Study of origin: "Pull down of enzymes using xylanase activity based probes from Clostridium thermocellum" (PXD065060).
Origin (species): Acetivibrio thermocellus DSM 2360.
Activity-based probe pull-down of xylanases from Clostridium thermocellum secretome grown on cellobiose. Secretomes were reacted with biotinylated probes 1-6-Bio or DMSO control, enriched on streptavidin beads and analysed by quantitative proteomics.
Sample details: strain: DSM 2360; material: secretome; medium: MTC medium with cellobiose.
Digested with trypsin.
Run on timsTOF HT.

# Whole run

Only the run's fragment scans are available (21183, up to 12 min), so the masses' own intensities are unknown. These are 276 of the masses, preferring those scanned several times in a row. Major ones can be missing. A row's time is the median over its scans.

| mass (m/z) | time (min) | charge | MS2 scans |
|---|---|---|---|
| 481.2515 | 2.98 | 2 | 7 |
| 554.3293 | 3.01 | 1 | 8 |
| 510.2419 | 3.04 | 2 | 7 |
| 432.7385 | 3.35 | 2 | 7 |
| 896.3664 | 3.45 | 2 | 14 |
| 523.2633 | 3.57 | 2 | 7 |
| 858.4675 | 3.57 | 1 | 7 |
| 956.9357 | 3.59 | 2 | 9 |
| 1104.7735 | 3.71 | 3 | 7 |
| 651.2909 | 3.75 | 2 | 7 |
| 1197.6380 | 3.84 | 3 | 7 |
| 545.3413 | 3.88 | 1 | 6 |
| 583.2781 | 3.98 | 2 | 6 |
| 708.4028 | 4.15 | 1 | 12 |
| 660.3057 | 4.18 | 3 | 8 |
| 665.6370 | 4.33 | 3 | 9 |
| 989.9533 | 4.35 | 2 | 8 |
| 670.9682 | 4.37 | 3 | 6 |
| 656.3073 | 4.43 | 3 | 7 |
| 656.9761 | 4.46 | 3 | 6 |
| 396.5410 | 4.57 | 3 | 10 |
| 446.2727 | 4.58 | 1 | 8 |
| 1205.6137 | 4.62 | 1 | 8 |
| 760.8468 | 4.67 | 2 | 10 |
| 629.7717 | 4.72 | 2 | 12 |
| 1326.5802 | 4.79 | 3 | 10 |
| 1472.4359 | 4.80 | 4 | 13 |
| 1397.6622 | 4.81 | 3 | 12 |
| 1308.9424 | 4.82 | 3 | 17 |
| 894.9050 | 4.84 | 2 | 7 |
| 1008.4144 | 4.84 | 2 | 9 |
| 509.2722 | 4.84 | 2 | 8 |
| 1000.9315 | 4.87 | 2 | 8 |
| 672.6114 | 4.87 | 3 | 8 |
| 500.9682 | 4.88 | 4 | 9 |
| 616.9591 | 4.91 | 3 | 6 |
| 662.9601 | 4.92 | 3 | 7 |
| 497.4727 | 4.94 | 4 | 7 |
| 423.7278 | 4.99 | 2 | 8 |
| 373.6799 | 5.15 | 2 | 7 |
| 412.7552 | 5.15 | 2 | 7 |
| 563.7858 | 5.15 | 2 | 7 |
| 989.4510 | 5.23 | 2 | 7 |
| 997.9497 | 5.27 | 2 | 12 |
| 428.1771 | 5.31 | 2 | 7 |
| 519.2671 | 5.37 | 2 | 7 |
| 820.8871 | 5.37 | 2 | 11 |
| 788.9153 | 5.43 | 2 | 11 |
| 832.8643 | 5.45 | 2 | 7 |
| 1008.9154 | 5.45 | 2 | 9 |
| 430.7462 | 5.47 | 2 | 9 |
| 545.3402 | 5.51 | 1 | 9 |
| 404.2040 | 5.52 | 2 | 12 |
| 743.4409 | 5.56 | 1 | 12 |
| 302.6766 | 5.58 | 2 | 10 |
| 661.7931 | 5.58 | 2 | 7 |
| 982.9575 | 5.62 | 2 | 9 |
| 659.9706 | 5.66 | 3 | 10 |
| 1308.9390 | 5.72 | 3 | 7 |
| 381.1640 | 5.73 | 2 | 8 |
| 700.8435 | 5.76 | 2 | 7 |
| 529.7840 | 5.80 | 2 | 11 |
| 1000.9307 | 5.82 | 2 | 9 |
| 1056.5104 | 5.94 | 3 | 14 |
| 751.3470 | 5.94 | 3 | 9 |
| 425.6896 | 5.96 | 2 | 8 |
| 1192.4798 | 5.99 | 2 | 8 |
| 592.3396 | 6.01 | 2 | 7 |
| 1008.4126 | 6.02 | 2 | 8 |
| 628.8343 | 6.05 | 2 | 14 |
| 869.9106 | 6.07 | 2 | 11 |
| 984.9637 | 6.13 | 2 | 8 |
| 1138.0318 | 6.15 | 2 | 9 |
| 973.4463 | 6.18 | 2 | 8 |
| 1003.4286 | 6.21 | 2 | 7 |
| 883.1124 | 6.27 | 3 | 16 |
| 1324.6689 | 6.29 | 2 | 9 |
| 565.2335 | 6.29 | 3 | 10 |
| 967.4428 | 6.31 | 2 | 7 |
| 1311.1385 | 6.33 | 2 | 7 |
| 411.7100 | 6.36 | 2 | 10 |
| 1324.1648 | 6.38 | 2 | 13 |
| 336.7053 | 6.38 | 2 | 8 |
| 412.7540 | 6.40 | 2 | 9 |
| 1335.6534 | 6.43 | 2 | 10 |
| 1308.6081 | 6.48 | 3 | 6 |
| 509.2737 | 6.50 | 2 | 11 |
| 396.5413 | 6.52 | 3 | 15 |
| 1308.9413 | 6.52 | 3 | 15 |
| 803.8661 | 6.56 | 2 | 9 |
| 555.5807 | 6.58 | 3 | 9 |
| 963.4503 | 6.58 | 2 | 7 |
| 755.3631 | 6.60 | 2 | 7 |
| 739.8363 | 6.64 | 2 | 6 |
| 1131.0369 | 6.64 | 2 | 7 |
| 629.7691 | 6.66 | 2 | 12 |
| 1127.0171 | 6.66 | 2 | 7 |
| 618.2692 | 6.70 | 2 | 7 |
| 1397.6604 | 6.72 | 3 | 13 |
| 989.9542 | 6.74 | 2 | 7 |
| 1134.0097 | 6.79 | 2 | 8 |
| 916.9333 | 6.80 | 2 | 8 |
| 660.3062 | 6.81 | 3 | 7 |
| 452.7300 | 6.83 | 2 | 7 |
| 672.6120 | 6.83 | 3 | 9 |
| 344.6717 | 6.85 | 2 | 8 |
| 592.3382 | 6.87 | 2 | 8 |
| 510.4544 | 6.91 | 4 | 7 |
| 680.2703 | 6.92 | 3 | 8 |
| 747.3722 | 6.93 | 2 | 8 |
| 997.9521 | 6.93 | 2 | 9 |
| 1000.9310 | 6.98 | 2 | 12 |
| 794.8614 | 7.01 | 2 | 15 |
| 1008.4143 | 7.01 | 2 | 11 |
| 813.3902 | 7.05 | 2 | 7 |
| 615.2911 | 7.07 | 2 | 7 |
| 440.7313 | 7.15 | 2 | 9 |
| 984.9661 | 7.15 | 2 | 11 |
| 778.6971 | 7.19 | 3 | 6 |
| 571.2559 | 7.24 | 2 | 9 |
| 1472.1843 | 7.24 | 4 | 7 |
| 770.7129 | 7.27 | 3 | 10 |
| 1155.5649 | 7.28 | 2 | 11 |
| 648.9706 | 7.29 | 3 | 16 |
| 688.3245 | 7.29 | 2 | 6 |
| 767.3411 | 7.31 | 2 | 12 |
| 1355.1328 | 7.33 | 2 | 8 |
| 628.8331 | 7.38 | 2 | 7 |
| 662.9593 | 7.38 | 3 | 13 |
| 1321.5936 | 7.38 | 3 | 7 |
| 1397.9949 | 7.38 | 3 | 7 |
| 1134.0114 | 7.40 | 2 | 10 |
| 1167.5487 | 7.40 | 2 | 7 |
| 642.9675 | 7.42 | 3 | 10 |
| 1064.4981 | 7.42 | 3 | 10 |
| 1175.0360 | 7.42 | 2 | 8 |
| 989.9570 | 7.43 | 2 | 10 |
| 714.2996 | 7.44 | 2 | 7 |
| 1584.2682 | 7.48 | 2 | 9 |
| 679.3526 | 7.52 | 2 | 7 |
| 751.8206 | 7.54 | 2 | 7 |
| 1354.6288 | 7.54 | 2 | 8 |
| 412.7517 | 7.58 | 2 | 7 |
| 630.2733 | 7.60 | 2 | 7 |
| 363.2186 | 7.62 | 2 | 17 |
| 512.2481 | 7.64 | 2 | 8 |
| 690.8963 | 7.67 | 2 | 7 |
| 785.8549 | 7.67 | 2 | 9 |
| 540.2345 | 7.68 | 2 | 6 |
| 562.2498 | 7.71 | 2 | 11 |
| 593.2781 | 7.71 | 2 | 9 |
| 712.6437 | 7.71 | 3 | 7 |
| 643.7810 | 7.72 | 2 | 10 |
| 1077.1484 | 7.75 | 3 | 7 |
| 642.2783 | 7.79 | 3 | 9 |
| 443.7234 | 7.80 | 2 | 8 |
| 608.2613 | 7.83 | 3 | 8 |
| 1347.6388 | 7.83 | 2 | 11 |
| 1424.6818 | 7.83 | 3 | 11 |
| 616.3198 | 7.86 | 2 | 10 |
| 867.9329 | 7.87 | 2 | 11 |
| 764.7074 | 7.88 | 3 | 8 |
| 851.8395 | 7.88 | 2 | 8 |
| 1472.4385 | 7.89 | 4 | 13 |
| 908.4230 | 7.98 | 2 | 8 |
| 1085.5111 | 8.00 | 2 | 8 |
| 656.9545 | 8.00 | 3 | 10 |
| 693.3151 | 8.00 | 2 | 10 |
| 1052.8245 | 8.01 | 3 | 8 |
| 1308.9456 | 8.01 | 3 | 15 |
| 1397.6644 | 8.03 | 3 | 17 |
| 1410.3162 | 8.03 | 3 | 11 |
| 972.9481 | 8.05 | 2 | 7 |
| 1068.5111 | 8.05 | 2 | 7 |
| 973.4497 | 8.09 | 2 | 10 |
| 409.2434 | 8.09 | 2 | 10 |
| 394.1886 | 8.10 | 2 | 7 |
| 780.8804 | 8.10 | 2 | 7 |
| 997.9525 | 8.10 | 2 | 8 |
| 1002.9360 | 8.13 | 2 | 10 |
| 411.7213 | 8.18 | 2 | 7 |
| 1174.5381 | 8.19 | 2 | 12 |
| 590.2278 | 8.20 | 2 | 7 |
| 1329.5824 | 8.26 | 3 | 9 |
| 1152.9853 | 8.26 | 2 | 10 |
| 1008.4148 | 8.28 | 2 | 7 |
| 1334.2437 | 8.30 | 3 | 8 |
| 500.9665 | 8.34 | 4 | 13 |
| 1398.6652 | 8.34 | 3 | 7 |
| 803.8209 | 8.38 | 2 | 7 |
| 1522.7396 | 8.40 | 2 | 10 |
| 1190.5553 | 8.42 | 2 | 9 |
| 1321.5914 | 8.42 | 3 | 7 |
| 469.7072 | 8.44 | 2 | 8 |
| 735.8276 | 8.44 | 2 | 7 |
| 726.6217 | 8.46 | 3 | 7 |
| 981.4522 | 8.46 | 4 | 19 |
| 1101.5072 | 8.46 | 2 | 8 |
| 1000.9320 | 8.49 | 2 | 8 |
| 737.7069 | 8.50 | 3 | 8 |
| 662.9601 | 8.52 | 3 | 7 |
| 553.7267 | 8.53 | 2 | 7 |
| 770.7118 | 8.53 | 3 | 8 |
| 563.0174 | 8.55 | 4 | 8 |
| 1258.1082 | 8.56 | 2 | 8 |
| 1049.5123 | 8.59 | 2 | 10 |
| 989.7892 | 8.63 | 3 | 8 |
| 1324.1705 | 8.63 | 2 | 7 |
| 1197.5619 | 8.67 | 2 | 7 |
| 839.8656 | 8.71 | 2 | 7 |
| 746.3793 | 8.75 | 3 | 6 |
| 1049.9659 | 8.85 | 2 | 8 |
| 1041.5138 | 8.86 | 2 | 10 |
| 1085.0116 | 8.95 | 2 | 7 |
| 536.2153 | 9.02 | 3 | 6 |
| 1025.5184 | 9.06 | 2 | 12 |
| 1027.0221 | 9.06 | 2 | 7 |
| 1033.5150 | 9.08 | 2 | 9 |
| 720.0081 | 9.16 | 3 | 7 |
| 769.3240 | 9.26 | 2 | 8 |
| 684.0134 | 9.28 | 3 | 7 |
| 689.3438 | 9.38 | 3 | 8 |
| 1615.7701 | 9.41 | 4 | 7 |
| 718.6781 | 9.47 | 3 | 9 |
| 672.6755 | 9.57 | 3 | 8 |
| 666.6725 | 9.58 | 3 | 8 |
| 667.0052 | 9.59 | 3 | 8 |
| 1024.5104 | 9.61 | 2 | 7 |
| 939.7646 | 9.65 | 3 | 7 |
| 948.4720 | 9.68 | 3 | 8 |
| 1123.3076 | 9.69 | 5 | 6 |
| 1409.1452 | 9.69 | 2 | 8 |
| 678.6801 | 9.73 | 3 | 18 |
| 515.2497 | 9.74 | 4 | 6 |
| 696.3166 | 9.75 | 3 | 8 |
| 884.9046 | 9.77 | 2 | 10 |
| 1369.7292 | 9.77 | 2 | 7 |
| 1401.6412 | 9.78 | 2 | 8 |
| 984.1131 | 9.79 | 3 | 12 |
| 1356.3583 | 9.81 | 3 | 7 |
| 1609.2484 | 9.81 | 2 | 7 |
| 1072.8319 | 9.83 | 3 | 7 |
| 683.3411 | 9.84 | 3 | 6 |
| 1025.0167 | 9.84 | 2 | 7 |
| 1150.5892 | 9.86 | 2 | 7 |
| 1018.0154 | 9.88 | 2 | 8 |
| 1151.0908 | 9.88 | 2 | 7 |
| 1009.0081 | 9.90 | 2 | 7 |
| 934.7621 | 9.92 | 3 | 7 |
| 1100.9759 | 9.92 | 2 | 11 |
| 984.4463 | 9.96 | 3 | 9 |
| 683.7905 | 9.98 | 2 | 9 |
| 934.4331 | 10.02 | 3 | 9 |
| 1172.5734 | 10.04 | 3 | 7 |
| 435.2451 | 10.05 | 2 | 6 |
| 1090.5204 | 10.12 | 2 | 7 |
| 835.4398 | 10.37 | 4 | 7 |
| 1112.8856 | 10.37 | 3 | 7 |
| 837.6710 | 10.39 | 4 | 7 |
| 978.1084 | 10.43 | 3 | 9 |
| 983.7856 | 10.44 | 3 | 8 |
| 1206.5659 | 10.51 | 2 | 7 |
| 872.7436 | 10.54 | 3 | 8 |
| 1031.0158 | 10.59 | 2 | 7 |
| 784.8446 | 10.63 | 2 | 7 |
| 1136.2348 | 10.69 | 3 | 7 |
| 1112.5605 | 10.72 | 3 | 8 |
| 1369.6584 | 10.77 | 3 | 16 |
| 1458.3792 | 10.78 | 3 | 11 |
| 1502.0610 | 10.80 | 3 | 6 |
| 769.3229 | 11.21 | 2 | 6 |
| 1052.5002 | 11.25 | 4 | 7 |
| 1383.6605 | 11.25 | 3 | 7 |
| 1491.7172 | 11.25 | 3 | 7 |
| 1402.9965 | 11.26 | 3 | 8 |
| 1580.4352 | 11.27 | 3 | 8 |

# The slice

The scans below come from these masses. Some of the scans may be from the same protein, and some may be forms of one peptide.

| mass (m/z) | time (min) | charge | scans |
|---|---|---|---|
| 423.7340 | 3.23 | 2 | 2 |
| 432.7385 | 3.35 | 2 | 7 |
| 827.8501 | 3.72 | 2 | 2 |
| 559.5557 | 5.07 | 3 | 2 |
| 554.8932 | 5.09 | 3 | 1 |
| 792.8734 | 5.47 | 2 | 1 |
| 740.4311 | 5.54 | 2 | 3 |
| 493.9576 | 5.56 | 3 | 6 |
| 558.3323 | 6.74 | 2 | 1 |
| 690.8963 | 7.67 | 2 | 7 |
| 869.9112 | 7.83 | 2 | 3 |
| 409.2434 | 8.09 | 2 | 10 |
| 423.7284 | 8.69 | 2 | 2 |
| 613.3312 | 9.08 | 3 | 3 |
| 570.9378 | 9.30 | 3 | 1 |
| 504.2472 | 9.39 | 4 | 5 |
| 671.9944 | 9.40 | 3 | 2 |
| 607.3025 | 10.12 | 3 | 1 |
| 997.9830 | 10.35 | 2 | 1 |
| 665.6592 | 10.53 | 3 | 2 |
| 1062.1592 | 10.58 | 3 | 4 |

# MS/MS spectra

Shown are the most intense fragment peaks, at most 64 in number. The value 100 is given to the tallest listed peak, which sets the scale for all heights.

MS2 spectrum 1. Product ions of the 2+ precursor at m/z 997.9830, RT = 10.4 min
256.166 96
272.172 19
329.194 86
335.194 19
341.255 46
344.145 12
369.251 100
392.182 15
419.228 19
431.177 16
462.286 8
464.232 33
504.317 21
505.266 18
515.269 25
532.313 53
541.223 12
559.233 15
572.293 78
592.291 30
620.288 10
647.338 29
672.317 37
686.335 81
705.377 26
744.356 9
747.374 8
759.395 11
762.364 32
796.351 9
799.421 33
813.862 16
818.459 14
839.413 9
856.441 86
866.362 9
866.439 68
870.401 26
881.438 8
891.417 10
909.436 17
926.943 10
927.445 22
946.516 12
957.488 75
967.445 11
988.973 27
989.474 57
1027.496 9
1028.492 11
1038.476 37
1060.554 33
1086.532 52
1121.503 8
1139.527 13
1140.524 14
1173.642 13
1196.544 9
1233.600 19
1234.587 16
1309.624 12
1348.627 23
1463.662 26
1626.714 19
Assignment: AALIYDDFETGLNGWGPR
Match confidence: 99%
Fragment assignments:
| m/z | ion |
|---|---|
| 256.166 | b3 |
| 272.172 | y2 |
| 329.194 | y3 |
| 341.255 | a4 |
| 369.251 | b4 |
| 392.182 | IYD internal |
| 504.317 | a5 |
| 505.266 | LIYD internal |
| 515.269 | y4 |
| 532.313 | b5 |
| 572.293 | y5 |
| 647.338 | b6 |
| 686.335 | y6 |
| 744.356 | b7-18 |
| 762.364 | b7 |
| 799.421 | y7 |
| 813.862 | y14^2 |
| 839.413 | y8-17 |
| 856.441 | y8 |
| 870.401 | y15^2 |
| 881.438 | a8 |
| 891.417 | b8-18 |
| 909.436 | b8 |
| 926.943 | y16^2 |
| 927.445 | y16^2 isotope |
| 957.488 | y9 |
| 988.973 | precursor-18^2 |
| 989.474 | precursor-17^2 |
| 1038.476 | b9 |
| 1086.532 | y10 |
| 1121.503 | b10-18 |
| 1139.527 | b10 |
| 1140.524 | b10 isotope |
| 1196.544 | b11 |
| 1233.600 | y11 |
| 1309.624 | b12 |
| 1348.627 | y12 |
| 1463.662 | y13 |
| 1626.714 | y14 |

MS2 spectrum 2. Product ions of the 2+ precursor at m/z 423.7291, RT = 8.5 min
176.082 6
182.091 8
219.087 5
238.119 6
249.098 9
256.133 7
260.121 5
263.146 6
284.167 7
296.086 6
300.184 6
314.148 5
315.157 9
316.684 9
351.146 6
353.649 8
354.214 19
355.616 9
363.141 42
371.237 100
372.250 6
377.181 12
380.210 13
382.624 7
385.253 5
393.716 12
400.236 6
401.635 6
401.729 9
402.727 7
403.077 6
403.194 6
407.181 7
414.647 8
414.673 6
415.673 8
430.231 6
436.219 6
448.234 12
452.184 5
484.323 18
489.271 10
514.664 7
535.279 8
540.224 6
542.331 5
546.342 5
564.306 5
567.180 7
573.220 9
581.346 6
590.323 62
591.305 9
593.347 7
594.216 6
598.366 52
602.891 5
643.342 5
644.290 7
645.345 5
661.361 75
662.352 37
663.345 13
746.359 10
Assignment: no reliable match

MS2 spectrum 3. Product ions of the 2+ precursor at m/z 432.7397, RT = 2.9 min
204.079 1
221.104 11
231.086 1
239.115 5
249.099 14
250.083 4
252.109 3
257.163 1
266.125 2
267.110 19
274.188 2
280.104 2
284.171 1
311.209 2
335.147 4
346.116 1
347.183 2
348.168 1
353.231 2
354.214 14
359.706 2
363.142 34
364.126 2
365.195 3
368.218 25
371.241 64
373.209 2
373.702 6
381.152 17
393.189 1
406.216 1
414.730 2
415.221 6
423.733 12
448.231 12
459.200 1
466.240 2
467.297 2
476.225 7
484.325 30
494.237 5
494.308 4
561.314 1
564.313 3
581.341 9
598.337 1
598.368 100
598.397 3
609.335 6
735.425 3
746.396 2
Assignment: EHNIPVR
Match confidence: 99%
Fragment assignments:
| m/z | ion |
|---|---|
| 239.115 | a2 |
| 249.099 | b2-18 |
| 252.109 | HN internal |
| 257.163 | y2-17 |
| 267.110 | b2 |
| 274.188 | y2 |
| 353.231 | y3-18 |
| 354.214 | y3-17 |
| 359.706 | y6-17^2 |
| 363.142 | b3-18 |
| 364.126 | b3-17 |
| 365.195 | HNI internal |
| 368.218 | y6^2 |
| 371.241 | y3 |
| 381.152 | b3 |
| 423.733 | precursor-18^2 |
| 466.240 | a4 |
| 467.297 | y4-17 |
| 476.225 | b4-18 |
| 484.325 | y4 |
| 494.237 | b4 |
| 581.341 | y5-17 |
| 598.368 | y5 |
| 735.425 | y6 |

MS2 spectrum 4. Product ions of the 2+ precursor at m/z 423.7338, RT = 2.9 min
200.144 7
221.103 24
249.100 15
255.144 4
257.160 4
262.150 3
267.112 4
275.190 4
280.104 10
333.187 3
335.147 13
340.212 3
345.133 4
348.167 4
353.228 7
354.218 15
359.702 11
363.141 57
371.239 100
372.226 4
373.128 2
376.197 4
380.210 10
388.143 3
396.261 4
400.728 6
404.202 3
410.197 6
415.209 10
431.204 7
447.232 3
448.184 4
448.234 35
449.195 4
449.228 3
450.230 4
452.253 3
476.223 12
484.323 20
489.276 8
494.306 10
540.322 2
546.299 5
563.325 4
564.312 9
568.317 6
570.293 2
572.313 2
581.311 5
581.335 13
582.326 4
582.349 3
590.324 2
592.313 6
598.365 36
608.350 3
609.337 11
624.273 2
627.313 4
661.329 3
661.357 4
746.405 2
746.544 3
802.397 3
Assignment: [Glu->pyro-Glu]-EHNIPVR
Match confidence: 25%
Fragment assignments:
| m/z | ion |
|---|---|
| 221.103 | a2 |
| 249.100 | b2 |
| 257.160 | y2-17 |
| 335.147 | a3 |
| 345.133 | b3-18 |
| 353.228 | y3-18 |
| 354.218 | y3-17 |
| 359.702 | y6-17^2 |
| 363.141 | b3 |
| 371.239 | y3 |
| 476.223 | b4 |
| 484.323 | y4 |
| 581.335 | y5-17 |
| 598.365 | y5 |

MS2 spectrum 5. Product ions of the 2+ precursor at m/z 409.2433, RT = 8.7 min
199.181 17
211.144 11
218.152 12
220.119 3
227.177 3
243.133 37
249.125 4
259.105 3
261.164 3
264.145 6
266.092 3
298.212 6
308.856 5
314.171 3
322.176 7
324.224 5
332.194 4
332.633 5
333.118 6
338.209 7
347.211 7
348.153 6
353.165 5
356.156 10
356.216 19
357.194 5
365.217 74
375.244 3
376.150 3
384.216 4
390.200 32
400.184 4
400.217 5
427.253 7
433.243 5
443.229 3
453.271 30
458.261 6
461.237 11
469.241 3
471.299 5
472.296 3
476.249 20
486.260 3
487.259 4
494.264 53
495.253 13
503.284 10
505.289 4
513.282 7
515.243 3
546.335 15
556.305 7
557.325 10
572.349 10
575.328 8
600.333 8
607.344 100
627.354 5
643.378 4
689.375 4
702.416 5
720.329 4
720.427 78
Assignment: PLLEFAK
Match confidence: 98%
Fragment assignments:
| m/z | ion |
|---|---|
| 199.181 | LL-28 internal |
| 211.144 | b2 |
| 218.152 | y2 |
| 227.177 | LL internal |
| 243.133 | LE internal |
| 324.224 | b3 |
| 338.209 | LLE-18 internal |
| 348.153 | EFA internal |
| 356.216 | LLE internal |
| 365.217 | y3 |
| 390.200 | LEF internal |
| 453.271 | b4 |
| 461.237 | LEFA internal |
| 476.249 | y4-18 |
| 494.264 | y4 |
| 503.284 | LLEF internal |
| 600.333 | b5 |
| 607.344 | y5 |
| 702.416 | y6-18 |
| 720.427 | y6 |

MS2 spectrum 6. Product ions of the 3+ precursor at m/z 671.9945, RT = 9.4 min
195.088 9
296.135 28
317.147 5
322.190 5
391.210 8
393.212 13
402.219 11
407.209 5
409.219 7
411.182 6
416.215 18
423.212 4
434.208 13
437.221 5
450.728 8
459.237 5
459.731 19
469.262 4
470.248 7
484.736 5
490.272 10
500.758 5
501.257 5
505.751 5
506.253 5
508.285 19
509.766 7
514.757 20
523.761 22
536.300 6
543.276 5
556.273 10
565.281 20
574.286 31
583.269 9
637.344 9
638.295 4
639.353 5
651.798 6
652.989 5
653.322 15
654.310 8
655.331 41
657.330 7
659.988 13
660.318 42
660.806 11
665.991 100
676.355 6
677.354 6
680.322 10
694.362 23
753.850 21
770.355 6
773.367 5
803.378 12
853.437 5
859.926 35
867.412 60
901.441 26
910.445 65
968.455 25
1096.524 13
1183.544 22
Assignment: GHTLVWHSQTPDWFFR
Match confidence: 99%
Fragment assignments:
| m/z | ion |
|---|---|
| 195.088 | b2 |
| 296.135 | b3 |
| 317.147 | SQT internal |
| 322.190 | y2 |
| 391.210 | b4-18 |
| 407.209 | b7-18^2 |
| 409.219 | b4 |
| 416.215 | b7^2 |
| 423.212 | VWH internal |
| 434.208 | y6^2 |
| 450.728 | b8-18^2 |
| 459.731 | b8^2 |
| 469.262 | y3 |
| 484.736 | y7^2 |
| 490.272 | b5-18 |
| 508.285 | b5 |
| 514.757 | b9-18^2 |
| 523.761 | b9^2 |
| 565.281 | b10-18^2 |
| 574.286 | b10^2 |
| 583.269 | y9-18^2 |
| 651.798 | y10-18^2 |
| 652.989 | y15^3 |
| 655.331 | y4 |
| 660.806 | y10^2 |
| 665.991 | precursor-18^3 |
| 676.355 | b6-18 |
| 680.322 | b12^2 |
| 694.362 | b6 |
| 753.850 | y11^2 |
| 770.355 | y5 |
| 773.367 | b13^2 |
| 803.378 | y12^2 |
| 859.926 | y13^2 |
| 867.412 | y6 |
| 901.441 | y14-18^2 |
| 910.445 | y14^2 |
| 968.455 | y7 |
| 1096.524 | y8 |
| 1183.544 | y9 |

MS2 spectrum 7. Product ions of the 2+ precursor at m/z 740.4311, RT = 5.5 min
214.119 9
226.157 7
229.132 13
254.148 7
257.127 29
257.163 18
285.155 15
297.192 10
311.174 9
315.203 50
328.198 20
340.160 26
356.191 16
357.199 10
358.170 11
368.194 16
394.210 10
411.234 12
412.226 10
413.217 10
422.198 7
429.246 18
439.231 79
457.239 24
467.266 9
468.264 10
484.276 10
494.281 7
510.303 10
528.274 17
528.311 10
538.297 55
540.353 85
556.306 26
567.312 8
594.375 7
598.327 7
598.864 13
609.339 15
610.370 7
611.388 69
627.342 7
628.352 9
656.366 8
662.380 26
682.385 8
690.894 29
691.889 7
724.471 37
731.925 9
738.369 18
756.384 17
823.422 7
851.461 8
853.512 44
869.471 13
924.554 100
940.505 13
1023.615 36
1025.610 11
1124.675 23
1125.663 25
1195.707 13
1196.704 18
Assignment: VGGAATVAELAPKPAK
Match confidence: 99%
Fragment assignments:
| m/z | ion |
|---|---|
| 214.119 | b3 |
| 285.155 | b4 |
| 297.192 | y3-18 |
| 315.203 | y3 |
| 328.198 | a5 |
| 356.191 | b5 |
| 429.246 | a6 |
| 439.231 | b6-18 |
| 457.239 | b6 |
| 528.311 | a7 |
| 538.297 | b7-18 |
| 540.353 | y5 |
| 556.306 | b7 |
| 609.339 | b8-18 |
| 611.388 | y6 |
| 627.342 | b8 |
| 662.380 | y14^2 |
| 682.385 | y15-17^2 |
| 690.894 | y15^2 |
| 724.471 | y7 |
| 731.925 | precursor-17^2 |
| 738.369 | b9-18 |
| 756.384 | b9 |
| 851.461 | b10-18 |
| 853.512 | y8 |
| 869.471 | b10 |
| 924.554 | y9 |
| 940.505 | b11 |
| 1023.615 | y10 |
| 1124.675 | y11 |
| 1195.707 | y12 |
| 1196.704 | y12 isotope |

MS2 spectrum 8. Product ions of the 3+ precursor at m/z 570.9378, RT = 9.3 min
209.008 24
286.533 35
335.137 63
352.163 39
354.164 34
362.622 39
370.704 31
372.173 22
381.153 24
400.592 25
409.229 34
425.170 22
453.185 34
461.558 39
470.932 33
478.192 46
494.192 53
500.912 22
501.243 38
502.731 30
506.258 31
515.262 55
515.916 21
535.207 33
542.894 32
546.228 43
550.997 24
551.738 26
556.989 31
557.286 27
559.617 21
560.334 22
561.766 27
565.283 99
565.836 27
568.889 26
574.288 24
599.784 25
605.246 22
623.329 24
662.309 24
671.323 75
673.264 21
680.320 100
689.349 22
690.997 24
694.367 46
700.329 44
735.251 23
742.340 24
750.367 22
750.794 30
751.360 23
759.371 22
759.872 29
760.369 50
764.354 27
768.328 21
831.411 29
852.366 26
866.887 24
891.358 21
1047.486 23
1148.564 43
Against scan 6, the neutral mass is about 303.17 Da lighter. The peaks in common include that scan's b6, b10^2 and b12^2. Moved by the same mass: that scan's y4 to 352.163 (y2 here).
Assignment: GHTLVWHSQTPDWF
Match confidence: 50%
Fragment assignments:
| m/z | ion |
|---|---|
| 352.163 | y2 |
| 546.228 | y4-18 |
| 565.283 | b10-18^2 |
| 574.288 | b10^2 |
| 671.323 | b12-18^2 |
| 680.320 | b12^2 |
| 694.367 | b6 |
| 764.354 | b13-18^2 |
| 831.411 | b7 |

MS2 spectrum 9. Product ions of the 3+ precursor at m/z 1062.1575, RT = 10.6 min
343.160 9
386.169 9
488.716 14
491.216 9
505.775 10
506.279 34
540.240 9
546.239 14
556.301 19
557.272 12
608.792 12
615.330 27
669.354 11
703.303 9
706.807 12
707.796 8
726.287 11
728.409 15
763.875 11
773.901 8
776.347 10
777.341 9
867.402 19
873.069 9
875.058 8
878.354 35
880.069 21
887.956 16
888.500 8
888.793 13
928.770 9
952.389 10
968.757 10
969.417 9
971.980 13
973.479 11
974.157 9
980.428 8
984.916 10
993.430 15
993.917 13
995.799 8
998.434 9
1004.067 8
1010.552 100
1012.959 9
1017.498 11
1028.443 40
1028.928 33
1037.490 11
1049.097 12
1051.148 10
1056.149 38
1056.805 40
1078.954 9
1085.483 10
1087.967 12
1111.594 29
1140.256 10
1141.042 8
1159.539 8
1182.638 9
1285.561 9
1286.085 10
Assignment: NSPSPQDLM[Oxidation]DFYIDDFTATPANLPEIEK
Match confidence: 60%
Fragment assignments:
| m/z | ion |
|---|---|
| 386.169 | b4 |
| 505.775 | y9^2 |
| 556.301 | y10^2 |
| 615.330 | y5 |
| 728.409 | y6 |
| 969.417 | b9-17 |
| 1010.552 | y9 |
| 1056.149 | precursor-18^3 |
| 1111.594 | y10 |
| 1182.638 | y11 |

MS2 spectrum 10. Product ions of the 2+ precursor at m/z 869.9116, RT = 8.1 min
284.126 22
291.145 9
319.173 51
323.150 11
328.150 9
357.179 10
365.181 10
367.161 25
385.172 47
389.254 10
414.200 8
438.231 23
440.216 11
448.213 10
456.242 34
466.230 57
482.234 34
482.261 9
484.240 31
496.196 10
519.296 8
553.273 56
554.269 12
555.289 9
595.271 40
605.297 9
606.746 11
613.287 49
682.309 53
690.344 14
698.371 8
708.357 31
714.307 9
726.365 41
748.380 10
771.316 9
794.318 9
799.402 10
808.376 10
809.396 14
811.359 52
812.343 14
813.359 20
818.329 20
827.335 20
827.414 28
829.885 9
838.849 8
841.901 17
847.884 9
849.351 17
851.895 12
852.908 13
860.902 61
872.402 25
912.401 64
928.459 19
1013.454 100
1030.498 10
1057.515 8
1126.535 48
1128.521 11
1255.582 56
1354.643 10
Assignment: GPETVELTTEEAYSGR
Match confidence: 99%
Fragment assignments:
| m/z | ion |
|---|---|
| 284.126 | b3 |
| 319.173 | y3 |
| 328.150 | PET internal |
| 357.179 | a4 |
| 367.161 | b4-18 |
| 385.172 | b4 |
| 456.242 | a5 |
| 466.230 | b5-18 |
| 482.234 | y4 |
| 484.240 | b5 |
| 553.273 | y5 |
| 595.271 | b6-18 |
| 613.287 | b6 |
| 682.309 | y6 |
| 698.371 | a7 |
| 708.357 | b7-18 |
| 726.365 | b7 |
| 809.396 | b8-18 |
| 811.359 | y7 |
| 827.414 | b8 |
| 860.902 | precursor-18^2 |
| 912.401 | y8 |
| 928.459 | b9 |
| 1013.454 | y9 |
| 1057.515 | b10 |
| 1126.535 | y10 |
| 1255.582 | y11 |
| 1354.643 | y12 |

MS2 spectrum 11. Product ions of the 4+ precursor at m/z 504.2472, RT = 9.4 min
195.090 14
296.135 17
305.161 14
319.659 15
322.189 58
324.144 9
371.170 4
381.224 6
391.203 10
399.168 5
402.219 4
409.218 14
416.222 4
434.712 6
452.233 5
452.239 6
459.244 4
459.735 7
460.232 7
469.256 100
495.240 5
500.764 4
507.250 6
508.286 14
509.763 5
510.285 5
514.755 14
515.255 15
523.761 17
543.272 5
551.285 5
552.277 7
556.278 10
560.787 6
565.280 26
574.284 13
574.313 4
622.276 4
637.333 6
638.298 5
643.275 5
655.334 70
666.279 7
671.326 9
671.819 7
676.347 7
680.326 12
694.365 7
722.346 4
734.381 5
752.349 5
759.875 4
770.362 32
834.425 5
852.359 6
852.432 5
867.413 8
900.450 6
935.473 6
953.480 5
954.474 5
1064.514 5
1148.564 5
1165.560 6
The same neutral mass as scan 6, at another charge and at about the same time. Recurring here: that scan's b9^2, b10^2, b12^2, y2, y3, y4, y5 and y6.
Assignment: GHTLVWHSQTPDWFFR
Match confidence: 99%
Fragment assignments:
| m/z | ion |
|---|---|
| 195.090 | b2 |
| 296.135 | b3 |
| 305.161 | y2-17 |
| 319.659 | y4-17^2 |
| 322.189 | y2 |
| 324.144 | WH internal |
| 381.224 | a4 |
| 391.203 | b4-18 |
| 399.168 | PDW internal |
| 409.218 | b4 |
| 416.222 | b7^2 |
| 452.233 | y3-17 |
| 459.735 | b8^2 |
| 460.232 | b8^2 isotope |
| 469.256 | y3 |
| 508.286 | b5 |
| 514.755 | b9-18^2 |
| 515.255 | b9-17^2 |
| 523.761 | b9^2 |
| 565.280 | b10-18^2 |
| 574.284 | b10^2 |
| 655.334 | y4 |
| 671.326 | b12-18^2 |
| 671.819 | b12-17^2 |
| 676.347 | b6-18 |
| 680.326 | b12^2 |
| 694.365 | b6 |
| 752.349 | y5-18 |
| 770.362 | y5 |
| 867.413 | y6 |
| 900.450 | b8-18 |

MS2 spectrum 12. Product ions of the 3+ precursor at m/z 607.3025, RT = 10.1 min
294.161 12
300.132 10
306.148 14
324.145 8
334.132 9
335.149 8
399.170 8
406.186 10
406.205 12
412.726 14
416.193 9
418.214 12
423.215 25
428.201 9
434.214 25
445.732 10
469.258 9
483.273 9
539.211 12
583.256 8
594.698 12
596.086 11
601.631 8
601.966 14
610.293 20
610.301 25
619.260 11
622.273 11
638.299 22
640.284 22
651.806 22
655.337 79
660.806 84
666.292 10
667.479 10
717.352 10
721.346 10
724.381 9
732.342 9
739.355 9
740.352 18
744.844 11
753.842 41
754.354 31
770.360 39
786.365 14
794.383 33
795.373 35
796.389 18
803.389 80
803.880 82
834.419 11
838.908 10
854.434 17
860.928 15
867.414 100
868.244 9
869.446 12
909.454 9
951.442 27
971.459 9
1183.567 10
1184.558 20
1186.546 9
Relative to scan 11, the neutral mass is about 194.07 Da lighter. Shared peaks include that scan's y3, y4, y5 and y6.
Assignment: TLVWHSQTPDWFFR
Match confidence: 99%
Fragment assignments:
| m/z | ion |
|---|---|
| 324.145 | WH internal |
| 399.170 | PDW internal |
| 418.214 | b7-17^2 |
| 423.215 | VWH internal |
| 434.214 | y6^2 |
| 469.258 | y3 |
| 601.631 | precursor-17^3 |
| 601.966 | precursor-17^3 isotope |
| 638.299 | y4-17 |
| 651.806 | y10-18^2 |
| 655.337 | y4 |
| 660.806 | y10^2 |
| 724.381 | b6 |
| 744.844 | y11-18^2 |
| 753.842 | y11^2 |
| 770.360 | y5 |
| 794.383 | y12-18^2 |
| 803.389 | y12^2 |
| 834.419 | b7-18 |
| 867.414 | y6 |
| 951.442 | y7-17 |
| 1183.567 | y9 |

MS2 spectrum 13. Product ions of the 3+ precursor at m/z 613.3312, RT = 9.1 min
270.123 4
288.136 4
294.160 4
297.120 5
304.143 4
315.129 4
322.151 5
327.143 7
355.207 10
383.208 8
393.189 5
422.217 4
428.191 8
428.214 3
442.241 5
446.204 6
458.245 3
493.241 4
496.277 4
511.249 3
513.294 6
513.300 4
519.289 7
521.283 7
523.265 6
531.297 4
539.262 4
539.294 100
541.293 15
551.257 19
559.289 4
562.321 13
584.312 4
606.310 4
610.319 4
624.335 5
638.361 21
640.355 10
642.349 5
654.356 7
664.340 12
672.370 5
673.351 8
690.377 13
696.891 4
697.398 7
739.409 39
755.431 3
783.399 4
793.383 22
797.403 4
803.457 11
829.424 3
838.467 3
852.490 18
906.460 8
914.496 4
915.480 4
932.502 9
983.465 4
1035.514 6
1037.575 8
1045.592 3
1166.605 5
Assignment: GTWTLLEGQLTVPSHAK
Match confidence: 99%
Fragment assignments:
| m/z | ion |
|---|---|
| 270.123 | TW-18 internal |
| 288.136 | TW internal |
| 297.120 | EGQ-18 internal |
| 315.129 | EGQ internal |
| 322.151 | PSH internal |
| 327.143 | b3-18 |
| 355.207 | y3 |
| 393.189 | PSHA internal |
| 428.191 | b4-18 |
| 428.214 | LEGQ internal |
| 442.241 | y4 |
| 446.204 | b4 |
| 519.289 | y10^2 |
| 521.283 | y5-18 |
| 539.294 | y5 |
| 559.289 | b5 |
| 638.361 | y6 |
| 640.355 | y12^2 |
| 654.356 | b6-18 |
| 672.370 | b6 |
| 696.891 | y13^2 |
| 739.409 | y7 |
| 783.399 | b7-18 |
| 852.490 | y8 |
| 1037.575 | y10 |
| 1166.605 | y11 |

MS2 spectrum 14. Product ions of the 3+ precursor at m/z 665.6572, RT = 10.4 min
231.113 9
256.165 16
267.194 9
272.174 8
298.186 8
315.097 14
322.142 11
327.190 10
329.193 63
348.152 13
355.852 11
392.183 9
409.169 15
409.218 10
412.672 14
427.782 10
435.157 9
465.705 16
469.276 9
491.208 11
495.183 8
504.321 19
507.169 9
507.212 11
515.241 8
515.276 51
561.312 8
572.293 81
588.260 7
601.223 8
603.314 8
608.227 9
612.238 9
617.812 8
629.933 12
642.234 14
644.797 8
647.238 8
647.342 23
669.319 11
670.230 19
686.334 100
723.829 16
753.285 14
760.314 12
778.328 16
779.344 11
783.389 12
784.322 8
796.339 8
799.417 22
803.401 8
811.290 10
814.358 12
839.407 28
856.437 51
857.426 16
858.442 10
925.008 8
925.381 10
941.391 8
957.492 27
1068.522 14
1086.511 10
The same neutral mass as scan 1, in a different charge state and at about the same time. Recurring here: scan 1's y3, y4, y5, y6, y7, y8, y9 and y10.
Assignment: AALIYDDFETGLNGWGPR
Match confidence: 99%
Fragment assignments:
| m/z | ion |
|---|---|
| 256.165 | b3 |
| 272.174 | y2 |
| 329.193 | y3 |
| 392.183 | IYD internal |
| 507.169 | DDFE internal |
| 515.276 | y4 |
| 572.293 | y5 |
| 647.342 | b6 |
| 669.319 | y6-17 |
| 686.334 | y6 |
| 723.829 | y13-17^2 |
| 799.417 | y7 |
| 839.407 | y8-17 |
| 856.437 | y8 |
| 957.492 | y9 |
| 1068.522 | y10-18 |
| 1086.511 | y10 |

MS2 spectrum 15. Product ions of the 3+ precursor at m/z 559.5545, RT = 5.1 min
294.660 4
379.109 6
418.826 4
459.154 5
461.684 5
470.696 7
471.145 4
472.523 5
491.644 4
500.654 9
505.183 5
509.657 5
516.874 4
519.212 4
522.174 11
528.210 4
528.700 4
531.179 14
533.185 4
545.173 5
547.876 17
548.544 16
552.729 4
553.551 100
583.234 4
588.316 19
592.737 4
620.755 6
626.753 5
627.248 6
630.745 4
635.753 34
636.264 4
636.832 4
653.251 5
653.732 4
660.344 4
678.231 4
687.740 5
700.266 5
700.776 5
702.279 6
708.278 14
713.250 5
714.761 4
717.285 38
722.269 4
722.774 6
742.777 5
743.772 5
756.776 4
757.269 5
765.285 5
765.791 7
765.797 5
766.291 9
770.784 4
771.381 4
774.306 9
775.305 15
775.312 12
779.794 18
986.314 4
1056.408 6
Assignment: ENYSQDENAPWASK, carrying a calcium ion in place of two protons (+37.947 Da) at an undetermined site
Match confidence: 40%
Fragment assignments:
| m/z | ion |
|---|---|
| 294.660 | y5^2 |
| 470.696 | y8^2 |
| 528.210 | y9^2 |
| 553.551 | precursor-18^3 |
| 583.234 | y10-18^2 |
| 588.316 | y5 |
| 626.753 | y11-18^2 |
| 635.753 | y11^2 |
| 708.278 | y12-18^2 |
| 717.285 | y12^2 |
| 765.791 | y13-17^2 |
| 766.291 | y13-17^2 isotope |
| 774.306 | y13^2 |

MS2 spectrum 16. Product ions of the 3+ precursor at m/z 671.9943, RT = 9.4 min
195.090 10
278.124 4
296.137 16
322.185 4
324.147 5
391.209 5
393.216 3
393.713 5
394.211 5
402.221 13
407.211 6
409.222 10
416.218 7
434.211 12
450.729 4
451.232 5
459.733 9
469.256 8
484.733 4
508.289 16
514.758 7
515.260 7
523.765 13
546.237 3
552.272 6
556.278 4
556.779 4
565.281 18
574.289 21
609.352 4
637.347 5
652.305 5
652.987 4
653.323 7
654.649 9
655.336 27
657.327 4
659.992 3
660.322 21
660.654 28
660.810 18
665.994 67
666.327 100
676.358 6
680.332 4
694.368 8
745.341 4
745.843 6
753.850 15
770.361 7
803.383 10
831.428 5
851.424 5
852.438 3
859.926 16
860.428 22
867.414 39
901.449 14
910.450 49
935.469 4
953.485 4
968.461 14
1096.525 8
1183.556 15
The same precursor as scan 6 and at about the same time. The peaks in common include scan 6's y8, y9, y10^2, y11^2, y12^2, y13^2, y14^2 and y15^3.
Assignment: GHTLVWHSQTPDWFFR
Match confidence: 99%
Fragment assignments:
| m/z | ion |
|---|---|
| 195.090 | b2 |
| 278.124 | b3-18 |
| 296.137 | b3 |
| 322.185 | y2 |
| 324.147 | WH internal |
| 391.209 | b4-18 |
| 407.211 | b7-18^2 |
| 409.222 | b4 |
| 416.218 | b7^2 |
| 434.211 | y6^2 |
| 450.729 | b8-18^2 |
| 459.733 | b8^2 |
| 469.256 | y3 |
| 484.733 | y7^2 |
| 508.289 | b5 |
| 514.758 | b9-18^2 |
| 515.260 | b9-18^2 isotope |
| 523.765 | b9^2 |
| 546.237 | PDWF internal |
| 565.281 | b10-18^2 |
| 574.289 | b10^2 |
| 652.305 | y10-17^2 |
| 652.987 | y15^3 |
| 653.323 | y15^3 isotope |
| 655.336 | y4 |
| 660.810 | y10^2 |
| 665.994 | precursor-18^3 |
| 666.327 | precursor-17^3 |
| 676.358 | b6-18 |
| 680.332 | b12^2 |
| 694.368 | b6 |
| 745.341 | y11-17^2 |
| 745.843 | y11-17^2 isotope |
| 753.850 | y11^2 |
| 770.361 | y5 |
| 803.383 | y12^2 |
| 831.428 | b7 |
| 859.926 | y13^2 |
| 860.428 | y13^2 isotope |
| 867.414 | y6 |
| 901.449 | y14-18^2 |
| 910.450 | y14^2 |
| 968.461 | y7 |
| 1096.525 | y8 |
| 1183.556 | y9 |

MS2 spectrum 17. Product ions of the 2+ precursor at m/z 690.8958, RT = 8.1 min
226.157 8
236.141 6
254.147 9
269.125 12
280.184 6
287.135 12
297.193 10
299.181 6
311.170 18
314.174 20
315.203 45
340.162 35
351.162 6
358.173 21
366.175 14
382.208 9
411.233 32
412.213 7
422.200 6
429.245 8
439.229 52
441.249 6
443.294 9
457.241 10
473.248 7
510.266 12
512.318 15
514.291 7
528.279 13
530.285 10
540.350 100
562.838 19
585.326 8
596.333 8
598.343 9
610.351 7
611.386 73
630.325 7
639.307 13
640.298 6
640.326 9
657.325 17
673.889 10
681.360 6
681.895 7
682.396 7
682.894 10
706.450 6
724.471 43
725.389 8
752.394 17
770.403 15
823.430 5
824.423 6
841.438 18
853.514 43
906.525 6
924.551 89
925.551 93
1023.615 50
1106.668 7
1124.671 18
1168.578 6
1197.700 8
Against scan 7, this peptide measures about 99.07 Da lighter. Shared peaks include scan 7's y3, y5, y6, y7, y8, y9, y10 and y11. Moved by the same mass: scan 7's b6 to 358.173 (b5 here), b7 to 457.241 (b6 here), b8 to 528.279 (b7 here), b9 to 657.325 (b8 here), b10 to 770.403 (b9 here).
Assignment: GGAATVAELAPKPAK
Match confidence: 99%
Fragment assignments:
| m/z | ion |
|---|---|
| 226.157 | PK internal |
| 297.193 | y3-18 |
| 314.174 | AEL internal |
| 315.203 | y3 |
| 340.162 | b5-18 |
| 358.173 | b5 |
| 429.245 | a6 |
| 439.229 | b6-18 |
| 443.294 | y4 |
| 457.241 | b6 |
| 510.266 | b7-18 |
| 512.318 | y10^2 |
| 528.279 | b7 |
| 540.350 | y5 |
| 562.838 | y11^2 |
| 611.386 | y6 |
| 639.307 | b8-18 |
| 657.325 | b8 |
| 681.895 | precursor-18^2 |
| 682.396 | precursor-18^2 isotope |
| 682.894 | precursor-18^2 2nd isotope |
| 724.471 | y7 |
| 752.394 | b9-18 |
| 770.403 | b9 |
| 823.430 | b10-18 |
| 841.438 | b10 |
| 853.514 | y8 |
| 924.551 | y9 |
| 925.551 | y9 isotope |
| 1023.615 | y10 |
| 1106.668 | y11-18 |
| 1124.671 | y11 |

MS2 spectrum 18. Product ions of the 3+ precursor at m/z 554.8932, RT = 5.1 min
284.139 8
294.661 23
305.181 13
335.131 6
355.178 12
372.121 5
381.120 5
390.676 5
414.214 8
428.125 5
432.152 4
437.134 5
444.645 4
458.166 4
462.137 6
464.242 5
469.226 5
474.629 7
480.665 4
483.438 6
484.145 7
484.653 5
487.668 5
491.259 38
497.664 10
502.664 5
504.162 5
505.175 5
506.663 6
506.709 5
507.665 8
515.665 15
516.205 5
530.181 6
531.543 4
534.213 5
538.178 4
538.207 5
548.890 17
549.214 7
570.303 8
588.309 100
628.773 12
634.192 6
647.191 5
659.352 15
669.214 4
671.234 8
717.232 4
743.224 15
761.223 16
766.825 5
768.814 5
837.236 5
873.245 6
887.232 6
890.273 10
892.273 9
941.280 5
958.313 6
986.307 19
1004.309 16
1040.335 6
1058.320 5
Assignment: ENYSQDENAPWASK with an aluminium ion in place of three protons (+23.958 Da); the site is not settled
Match confidence: 40%
Fragment assignments:
| m/z | ion |
|---|---|
| 284.139 | PW internal |
| 294.661 | y5^2 |
| 305.181 | y3 |
| 355.178 | APW internal |
| 491.259 | y4 |
| 548.890 | precursor-18^3 |
| 549.214 | precursor-17^3 |
| 570.303 | y5-18 |
| 588.309 | y5 |
| 659.352 | y6 |
| 743.224 | b6-18 |
| 761.223 | b6 |
| 873.245 | b7-17 |
| 890.273 | b7 |
| 986.307 | b8-18 |
| 1004.309 | b8 |
| 1058.320 | b9-17 |

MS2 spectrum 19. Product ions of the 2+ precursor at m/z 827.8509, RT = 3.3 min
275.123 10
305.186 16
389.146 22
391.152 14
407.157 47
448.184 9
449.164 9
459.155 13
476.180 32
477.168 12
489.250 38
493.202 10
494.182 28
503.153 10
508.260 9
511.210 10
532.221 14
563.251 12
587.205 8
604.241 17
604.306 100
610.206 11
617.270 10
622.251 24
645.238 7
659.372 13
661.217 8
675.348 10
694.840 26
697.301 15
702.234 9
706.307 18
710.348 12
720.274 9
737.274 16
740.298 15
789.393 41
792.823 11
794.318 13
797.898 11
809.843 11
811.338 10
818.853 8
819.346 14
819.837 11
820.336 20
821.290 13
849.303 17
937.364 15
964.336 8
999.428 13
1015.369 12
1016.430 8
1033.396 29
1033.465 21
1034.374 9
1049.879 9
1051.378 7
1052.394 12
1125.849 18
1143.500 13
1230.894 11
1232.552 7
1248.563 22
Assignment: ENYSQDENAPW[Oxidation]ASK
Match confidence: 60%
Also possible: ENYSQDENAP[Oxidation]WASK - 10%
The peaks do not settle the modification site.
Fragment assignments (best match):
| m/z | ion |
|---|---|
| 305.186 | y3 |
| 389.146 | b3-18 |
| 407.157 | b3 |
| 476.180 | b4-18 |
| 477.168 | b4-17 |
| 489.250 | y4-18 |
| 493.202 | NYSQ internal |
| 494.182 | b4 |
| 604.241 | b5-18 |
| 604.306 | y5 |
| 622.251 | b5 |
| 675.348 | y6 |
| 697.301 | y12-18^2 |
| 706.307 | y12^2 |
| 737.274 | b6 |
| 789.393 | y7 |
| 818.853 | precursor-18^2 |
| 819.346 | precursor-17^2 |
| 849.303 | b7-17 |
| 1016.430 | y9-17 |
| 1033.396 | b9-18 |
| 1033.465 | y9 |
| 1034.374 | b9-17 |
| 1051.378 | b9 |
| 1143.500 | y10-18 |
| 1248.563 | y11 |

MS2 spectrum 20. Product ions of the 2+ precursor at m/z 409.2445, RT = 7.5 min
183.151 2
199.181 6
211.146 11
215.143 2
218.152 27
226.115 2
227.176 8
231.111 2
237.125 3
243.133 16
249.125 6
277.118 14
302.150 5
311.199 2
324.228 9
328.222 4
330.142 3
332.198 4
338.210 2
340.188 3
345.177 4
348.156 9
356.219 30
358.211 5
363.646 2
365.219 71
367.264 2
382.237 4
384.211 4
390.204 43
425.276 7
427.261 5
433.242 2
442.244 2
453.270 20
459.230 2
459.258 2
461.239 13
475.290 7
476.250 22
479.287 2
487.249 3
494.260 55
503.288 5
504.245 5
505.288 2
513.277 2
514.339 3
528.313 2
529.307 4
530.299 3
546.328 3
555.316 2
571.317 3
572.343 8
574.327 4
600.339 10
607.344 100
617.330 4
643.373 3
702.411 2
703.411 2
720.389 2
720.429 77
The same precursor as scan 5. Shared peaks include that scan's b3, b4, b5, y2, y3, y4, y5 and y6.
Assignment: PLLEFAK
Match confidence: 98%
Fragment assignments:
| m/z | ion |
|---|---|
| 183.151 | a2 |
| 199.181 | LL-28 internal |
| 211.146 | b2 |
| 218.152 | y2 |
| 227.176 | LL internal |
| 243.133 | LE internal |
| 249.125 | EF-28 internal |
| 277.118 | EF internal |
| 324.228 | b3 |
| 330.142 | EFA-18 internal |
| 338.210 | LLE-18 internal |
| 348.156 | EFA internal |
| 356.219 | LLE internal |
| 365.219 | y3 |
| 390.204 | LEF internal |
| 425.276 | a4 |
| 453.270 | b4 |
| 461.239 | LEFA internal |
| 476.250 | y4-18 |
| 494.260 | y4 |
| 503.288 | LLEF internal |
| 572.343 | a5 |
| 600.339 | b5 |
| 607.344 | y5 |
| 720.429 | y6 |

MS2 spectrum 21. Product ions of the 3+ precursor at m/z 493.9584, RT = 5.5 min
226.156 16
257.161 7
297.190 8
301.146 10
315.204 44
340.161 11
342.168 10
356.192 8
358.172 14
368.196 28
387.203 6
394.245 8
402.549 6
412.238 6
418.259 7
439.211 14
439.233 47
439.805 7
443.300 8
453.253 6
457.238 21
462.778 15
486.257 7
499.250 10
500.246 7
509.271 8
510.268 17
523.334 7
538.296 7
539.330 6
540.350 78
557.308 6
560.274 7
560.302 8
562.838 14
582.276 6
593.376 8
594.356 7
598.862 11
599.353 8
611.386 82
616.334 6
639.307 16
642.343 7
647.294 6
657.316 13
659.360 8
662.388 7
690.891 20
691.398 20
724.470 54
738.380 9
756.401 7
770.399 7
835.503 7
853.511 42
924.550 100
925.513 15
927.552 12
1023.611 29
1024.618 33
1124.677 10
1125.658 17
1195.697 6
Same neutral mass as scan 7, at another charge and at about the same time. The peaks in common include that scan's y7, y8, y9, y10, y11, y12, y14^2 and y15^2.
Assignment: VGGAATVAELAPKPAK
Match confidence: 99%
Fragment assignments:
| m/z | ion |
|---|---|
| 226.156 | PK internal |
| 297.190 | y3-18 |
| 315.204 | y3 |
| 356.192 | b5 |
| 394.245 | APKP internal |
| 418.259 | y8-18^2 |
| 439.233 | b6-18 |
| 443.300 | y4 |
| 457.238 | b6 |
| 462.778 | y9^2 |
| 523.334 | y5-17 |
| 538.296 | b7-18 |
| 540.350 | y5 |
| 562.838 | y11^2 |
| 594.356 | y6-17 |
| 611.386 | y6 |
| 662.388 | y14^2 |
| 690.891 | y15^2 |
| 691.398 | y15^2 isotope |
| 724.470 | y7 |
| 738.380 | b9-18 |
| 756.401 | b9 |
| 835.503 | y8-18 |
| 853.511 | y8 |
| 924.550 | y9 |
| 1023.611 | y10 |
| 1024.618 | y10 isotope |
| 1124.677 | y11 |
| 1195.697 | y12 |

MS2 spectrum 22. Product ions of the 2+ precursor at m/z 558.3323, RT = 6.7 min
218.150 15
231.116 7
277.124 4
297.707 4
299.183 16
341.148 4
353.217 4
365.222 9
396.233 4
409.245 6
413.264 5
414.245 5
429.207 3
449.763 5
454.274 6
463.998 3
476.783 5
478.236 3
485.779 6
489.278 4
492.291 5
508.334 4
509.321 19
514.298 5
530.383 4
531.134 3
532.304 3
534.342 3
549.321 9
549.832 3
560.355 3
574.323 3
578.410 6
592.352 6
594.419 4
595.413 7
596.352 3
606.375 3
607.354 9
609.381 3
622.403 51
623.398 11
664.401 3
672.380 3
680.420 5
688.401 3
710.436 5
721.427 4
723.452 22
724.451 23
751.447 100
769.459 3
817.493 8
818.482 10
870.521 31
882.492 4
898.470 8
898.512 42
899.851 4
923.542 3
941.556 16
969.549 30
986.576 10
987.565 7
Compared with scan 20, the neutral mass is about 298.18 Da heavier. Recurring here: scan 20's y2, y3 and y5. Moved by the same mass: scan 20's b2 to 509.321 (b5 here), b3 to 622.403 (b6 here), b4 to 751.447 (b7 here), b5 to 898.512 (b8 here).
Assignment: AARPLLEFAK
Match confidence: 99%
Fragment assignments:
| m/z | ion |
|---|---|
| 218.150 | y2 |
| 299.183 | b3 |
| 365.222 | y3 |
| 396.233 | b4 |
| 409.245 | y7^2 |
| 449.763 | b8^2 |
| 492.291 | b5-17 |
| 509.321 | b5 |
| 514.298 | y9-17^2 |
| 549.321 | precursor-18^2 |
| 607.354 | y5 |
| 622.403 | b6 |
| 723.452 | a7 |
| 751.447 | b7 |
| 817.493 | y7 |
| 870.521 | a8 |
| 898.512 | b8 |
| 941.556 | a9 |
| 969.549 | b9 |

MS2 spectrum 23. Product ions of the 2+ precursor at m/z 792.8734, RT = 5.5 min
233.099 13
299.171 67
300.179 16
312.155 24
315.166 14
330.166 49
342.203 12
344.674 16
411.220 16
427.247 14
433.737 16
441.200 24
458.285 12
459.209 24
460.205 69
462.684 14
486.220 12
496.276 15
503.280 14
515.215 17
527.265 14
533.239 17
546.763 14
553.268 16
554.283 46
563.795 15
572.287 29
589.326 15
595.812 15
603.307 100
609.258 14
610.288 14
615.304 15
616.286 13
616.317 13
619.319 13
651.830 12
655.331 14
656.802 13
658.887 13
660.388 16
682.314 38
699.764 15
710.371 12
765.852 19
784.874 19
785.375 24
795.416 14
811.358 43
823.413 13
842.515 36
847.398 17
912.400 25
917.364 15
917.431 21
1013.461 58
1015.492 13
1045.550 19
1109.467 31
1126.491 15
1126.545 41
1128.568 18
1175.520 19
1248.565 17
Compared with scan 10, this peptide measures about 154.08 Da lighter. The peaks in common include scan 10's y5, y6, y7, y8, y9 and y10. Moved by the same mass: scan 10's b5 to 330.166 (b3 here), b6 to 459.209 (b4 here), b7 to 572.287 (b5 here).
Assignment: ETVELTTEEAYSGR
Match confidence: 99%
Fragment assignments:
| m/z | ion |
|---|---|
| 312.155 | b3-18 |
| 330.166 | b3 |
| 342.203 | VEL internal |
| 441.200 | b4-18 |
| 459.209 | b4 |
| 553.268 | y5 |
| 554.283 | b5-18 |
| 572.287 | b5 |
| 655.331 | b6-18 |
| 682.314 | y6 |
| 811.358 | y7 |
| 912.400 | y8 |
| 1013.461 | y9 |
| 1126.545 | y10 |
| 1248.565 | b11-18 |

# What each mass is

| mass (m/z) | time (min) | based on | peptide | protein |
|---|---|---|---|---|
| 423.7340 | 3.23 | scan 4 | [Glu->pyro-Glu]-EHNIPVR (only a guess) | Beta-xylanase (A3DGI0), if the peptide is right |
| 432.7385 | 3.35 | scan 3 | EHNIPVR | Beta-xylanase (A3DGI0) |
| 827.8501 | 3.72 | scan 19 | ENYSQDENAPW[Oxidation]ASK (uncertain) | Beta-xylanase (A3DGI0), if the peptide is right |
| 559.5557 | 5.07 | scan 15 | ENYSQDENAPWASK and a calcium ion in place of two protons (+37.947 Da), position not fixed by the fragments (only a guess) | Beta-xylanase (A3DGI0), if the peptide is right |
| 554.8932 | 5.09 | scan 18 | ENYSQDENAPWASK with an aluminium ion in place of three protons (+23.958 Da); the site is not settled (only a guess) | Beta-xylanase (A3DGI0), if the peptide is right |
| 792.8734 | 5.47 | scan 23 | ETVELTTEEAYSGR | Beta-xylanase (A3DGI0) |
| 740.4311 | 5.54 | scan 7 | VGGAATVAELAPKPAK | Beta-xylanase (A3DGI0) |
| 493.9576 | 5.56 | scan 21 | VGGAATVAELAPKPAK | Beta-xylanase (A3DGI0) |
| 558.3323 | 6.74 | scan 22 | AARPLLEFAK | Beta-xylanase (A3DGI0) |
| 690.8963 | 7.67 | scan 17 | GGAATVAELAPKPAK | Beta-xylanase (A3DGI0) |
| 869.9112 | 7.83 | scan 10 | GPETVELTTEEAYSGR | Beta-xylanase (A3DGI0) |
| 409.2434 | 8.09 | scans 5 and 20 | PLLEFAK | Beta-xylanase (A3DGI0) |
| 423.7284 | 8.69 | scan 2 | no label | - |
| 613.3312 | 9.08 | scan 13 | GTWTLLEGQLTVPSHAK | Beta-xylanase (A3DGI0) |
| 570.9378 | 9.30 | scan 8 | GHTLVWHSQTPDWF (uncertain) | Beta-xylanase (A3DGI0), if the peptide is right |
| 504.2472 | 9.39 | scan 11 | GHTLVWHSQTPDWFFR | Beta-xylanase (A3DGI0) |
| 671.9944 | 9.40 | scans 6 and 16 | GHTLVWHSQTPDWFFR | Beta-xylanase (A3DGI0) |
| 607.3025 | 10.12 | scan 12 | TLVWHSQTPDWFFR | Beta-xylanase (A3DGI0) |
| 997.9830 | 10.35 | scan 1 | AALIYDDFETGLNGWGPR | Beta-xylanase (A3DGI0) |
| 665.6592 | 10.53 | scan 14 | AALIYDDFETGLNGWGPR | Beta-xylanase (A3DGI0) |
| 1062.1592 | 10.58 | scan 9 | NSPSPQDLM[Oxidation]DFYIDDFTATPANLPEIEK (uncertain) | Beta-xylanase (A3DGI0), if the peptide is right |

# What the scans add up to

- Scans 1, 3, 5, 6, 7, 10, 11, 12, 13, 14, 16, 17, 20, 21, 22 and 23: 11 peptides of Beta-xylanase (Cthe_1838, A3DGI0). These scans cover residues 33-66, 139-155, 209-224 and 271-303 of its 619 residues. Scans 4, 8, 9, 15, 18 and 19 may belong here too.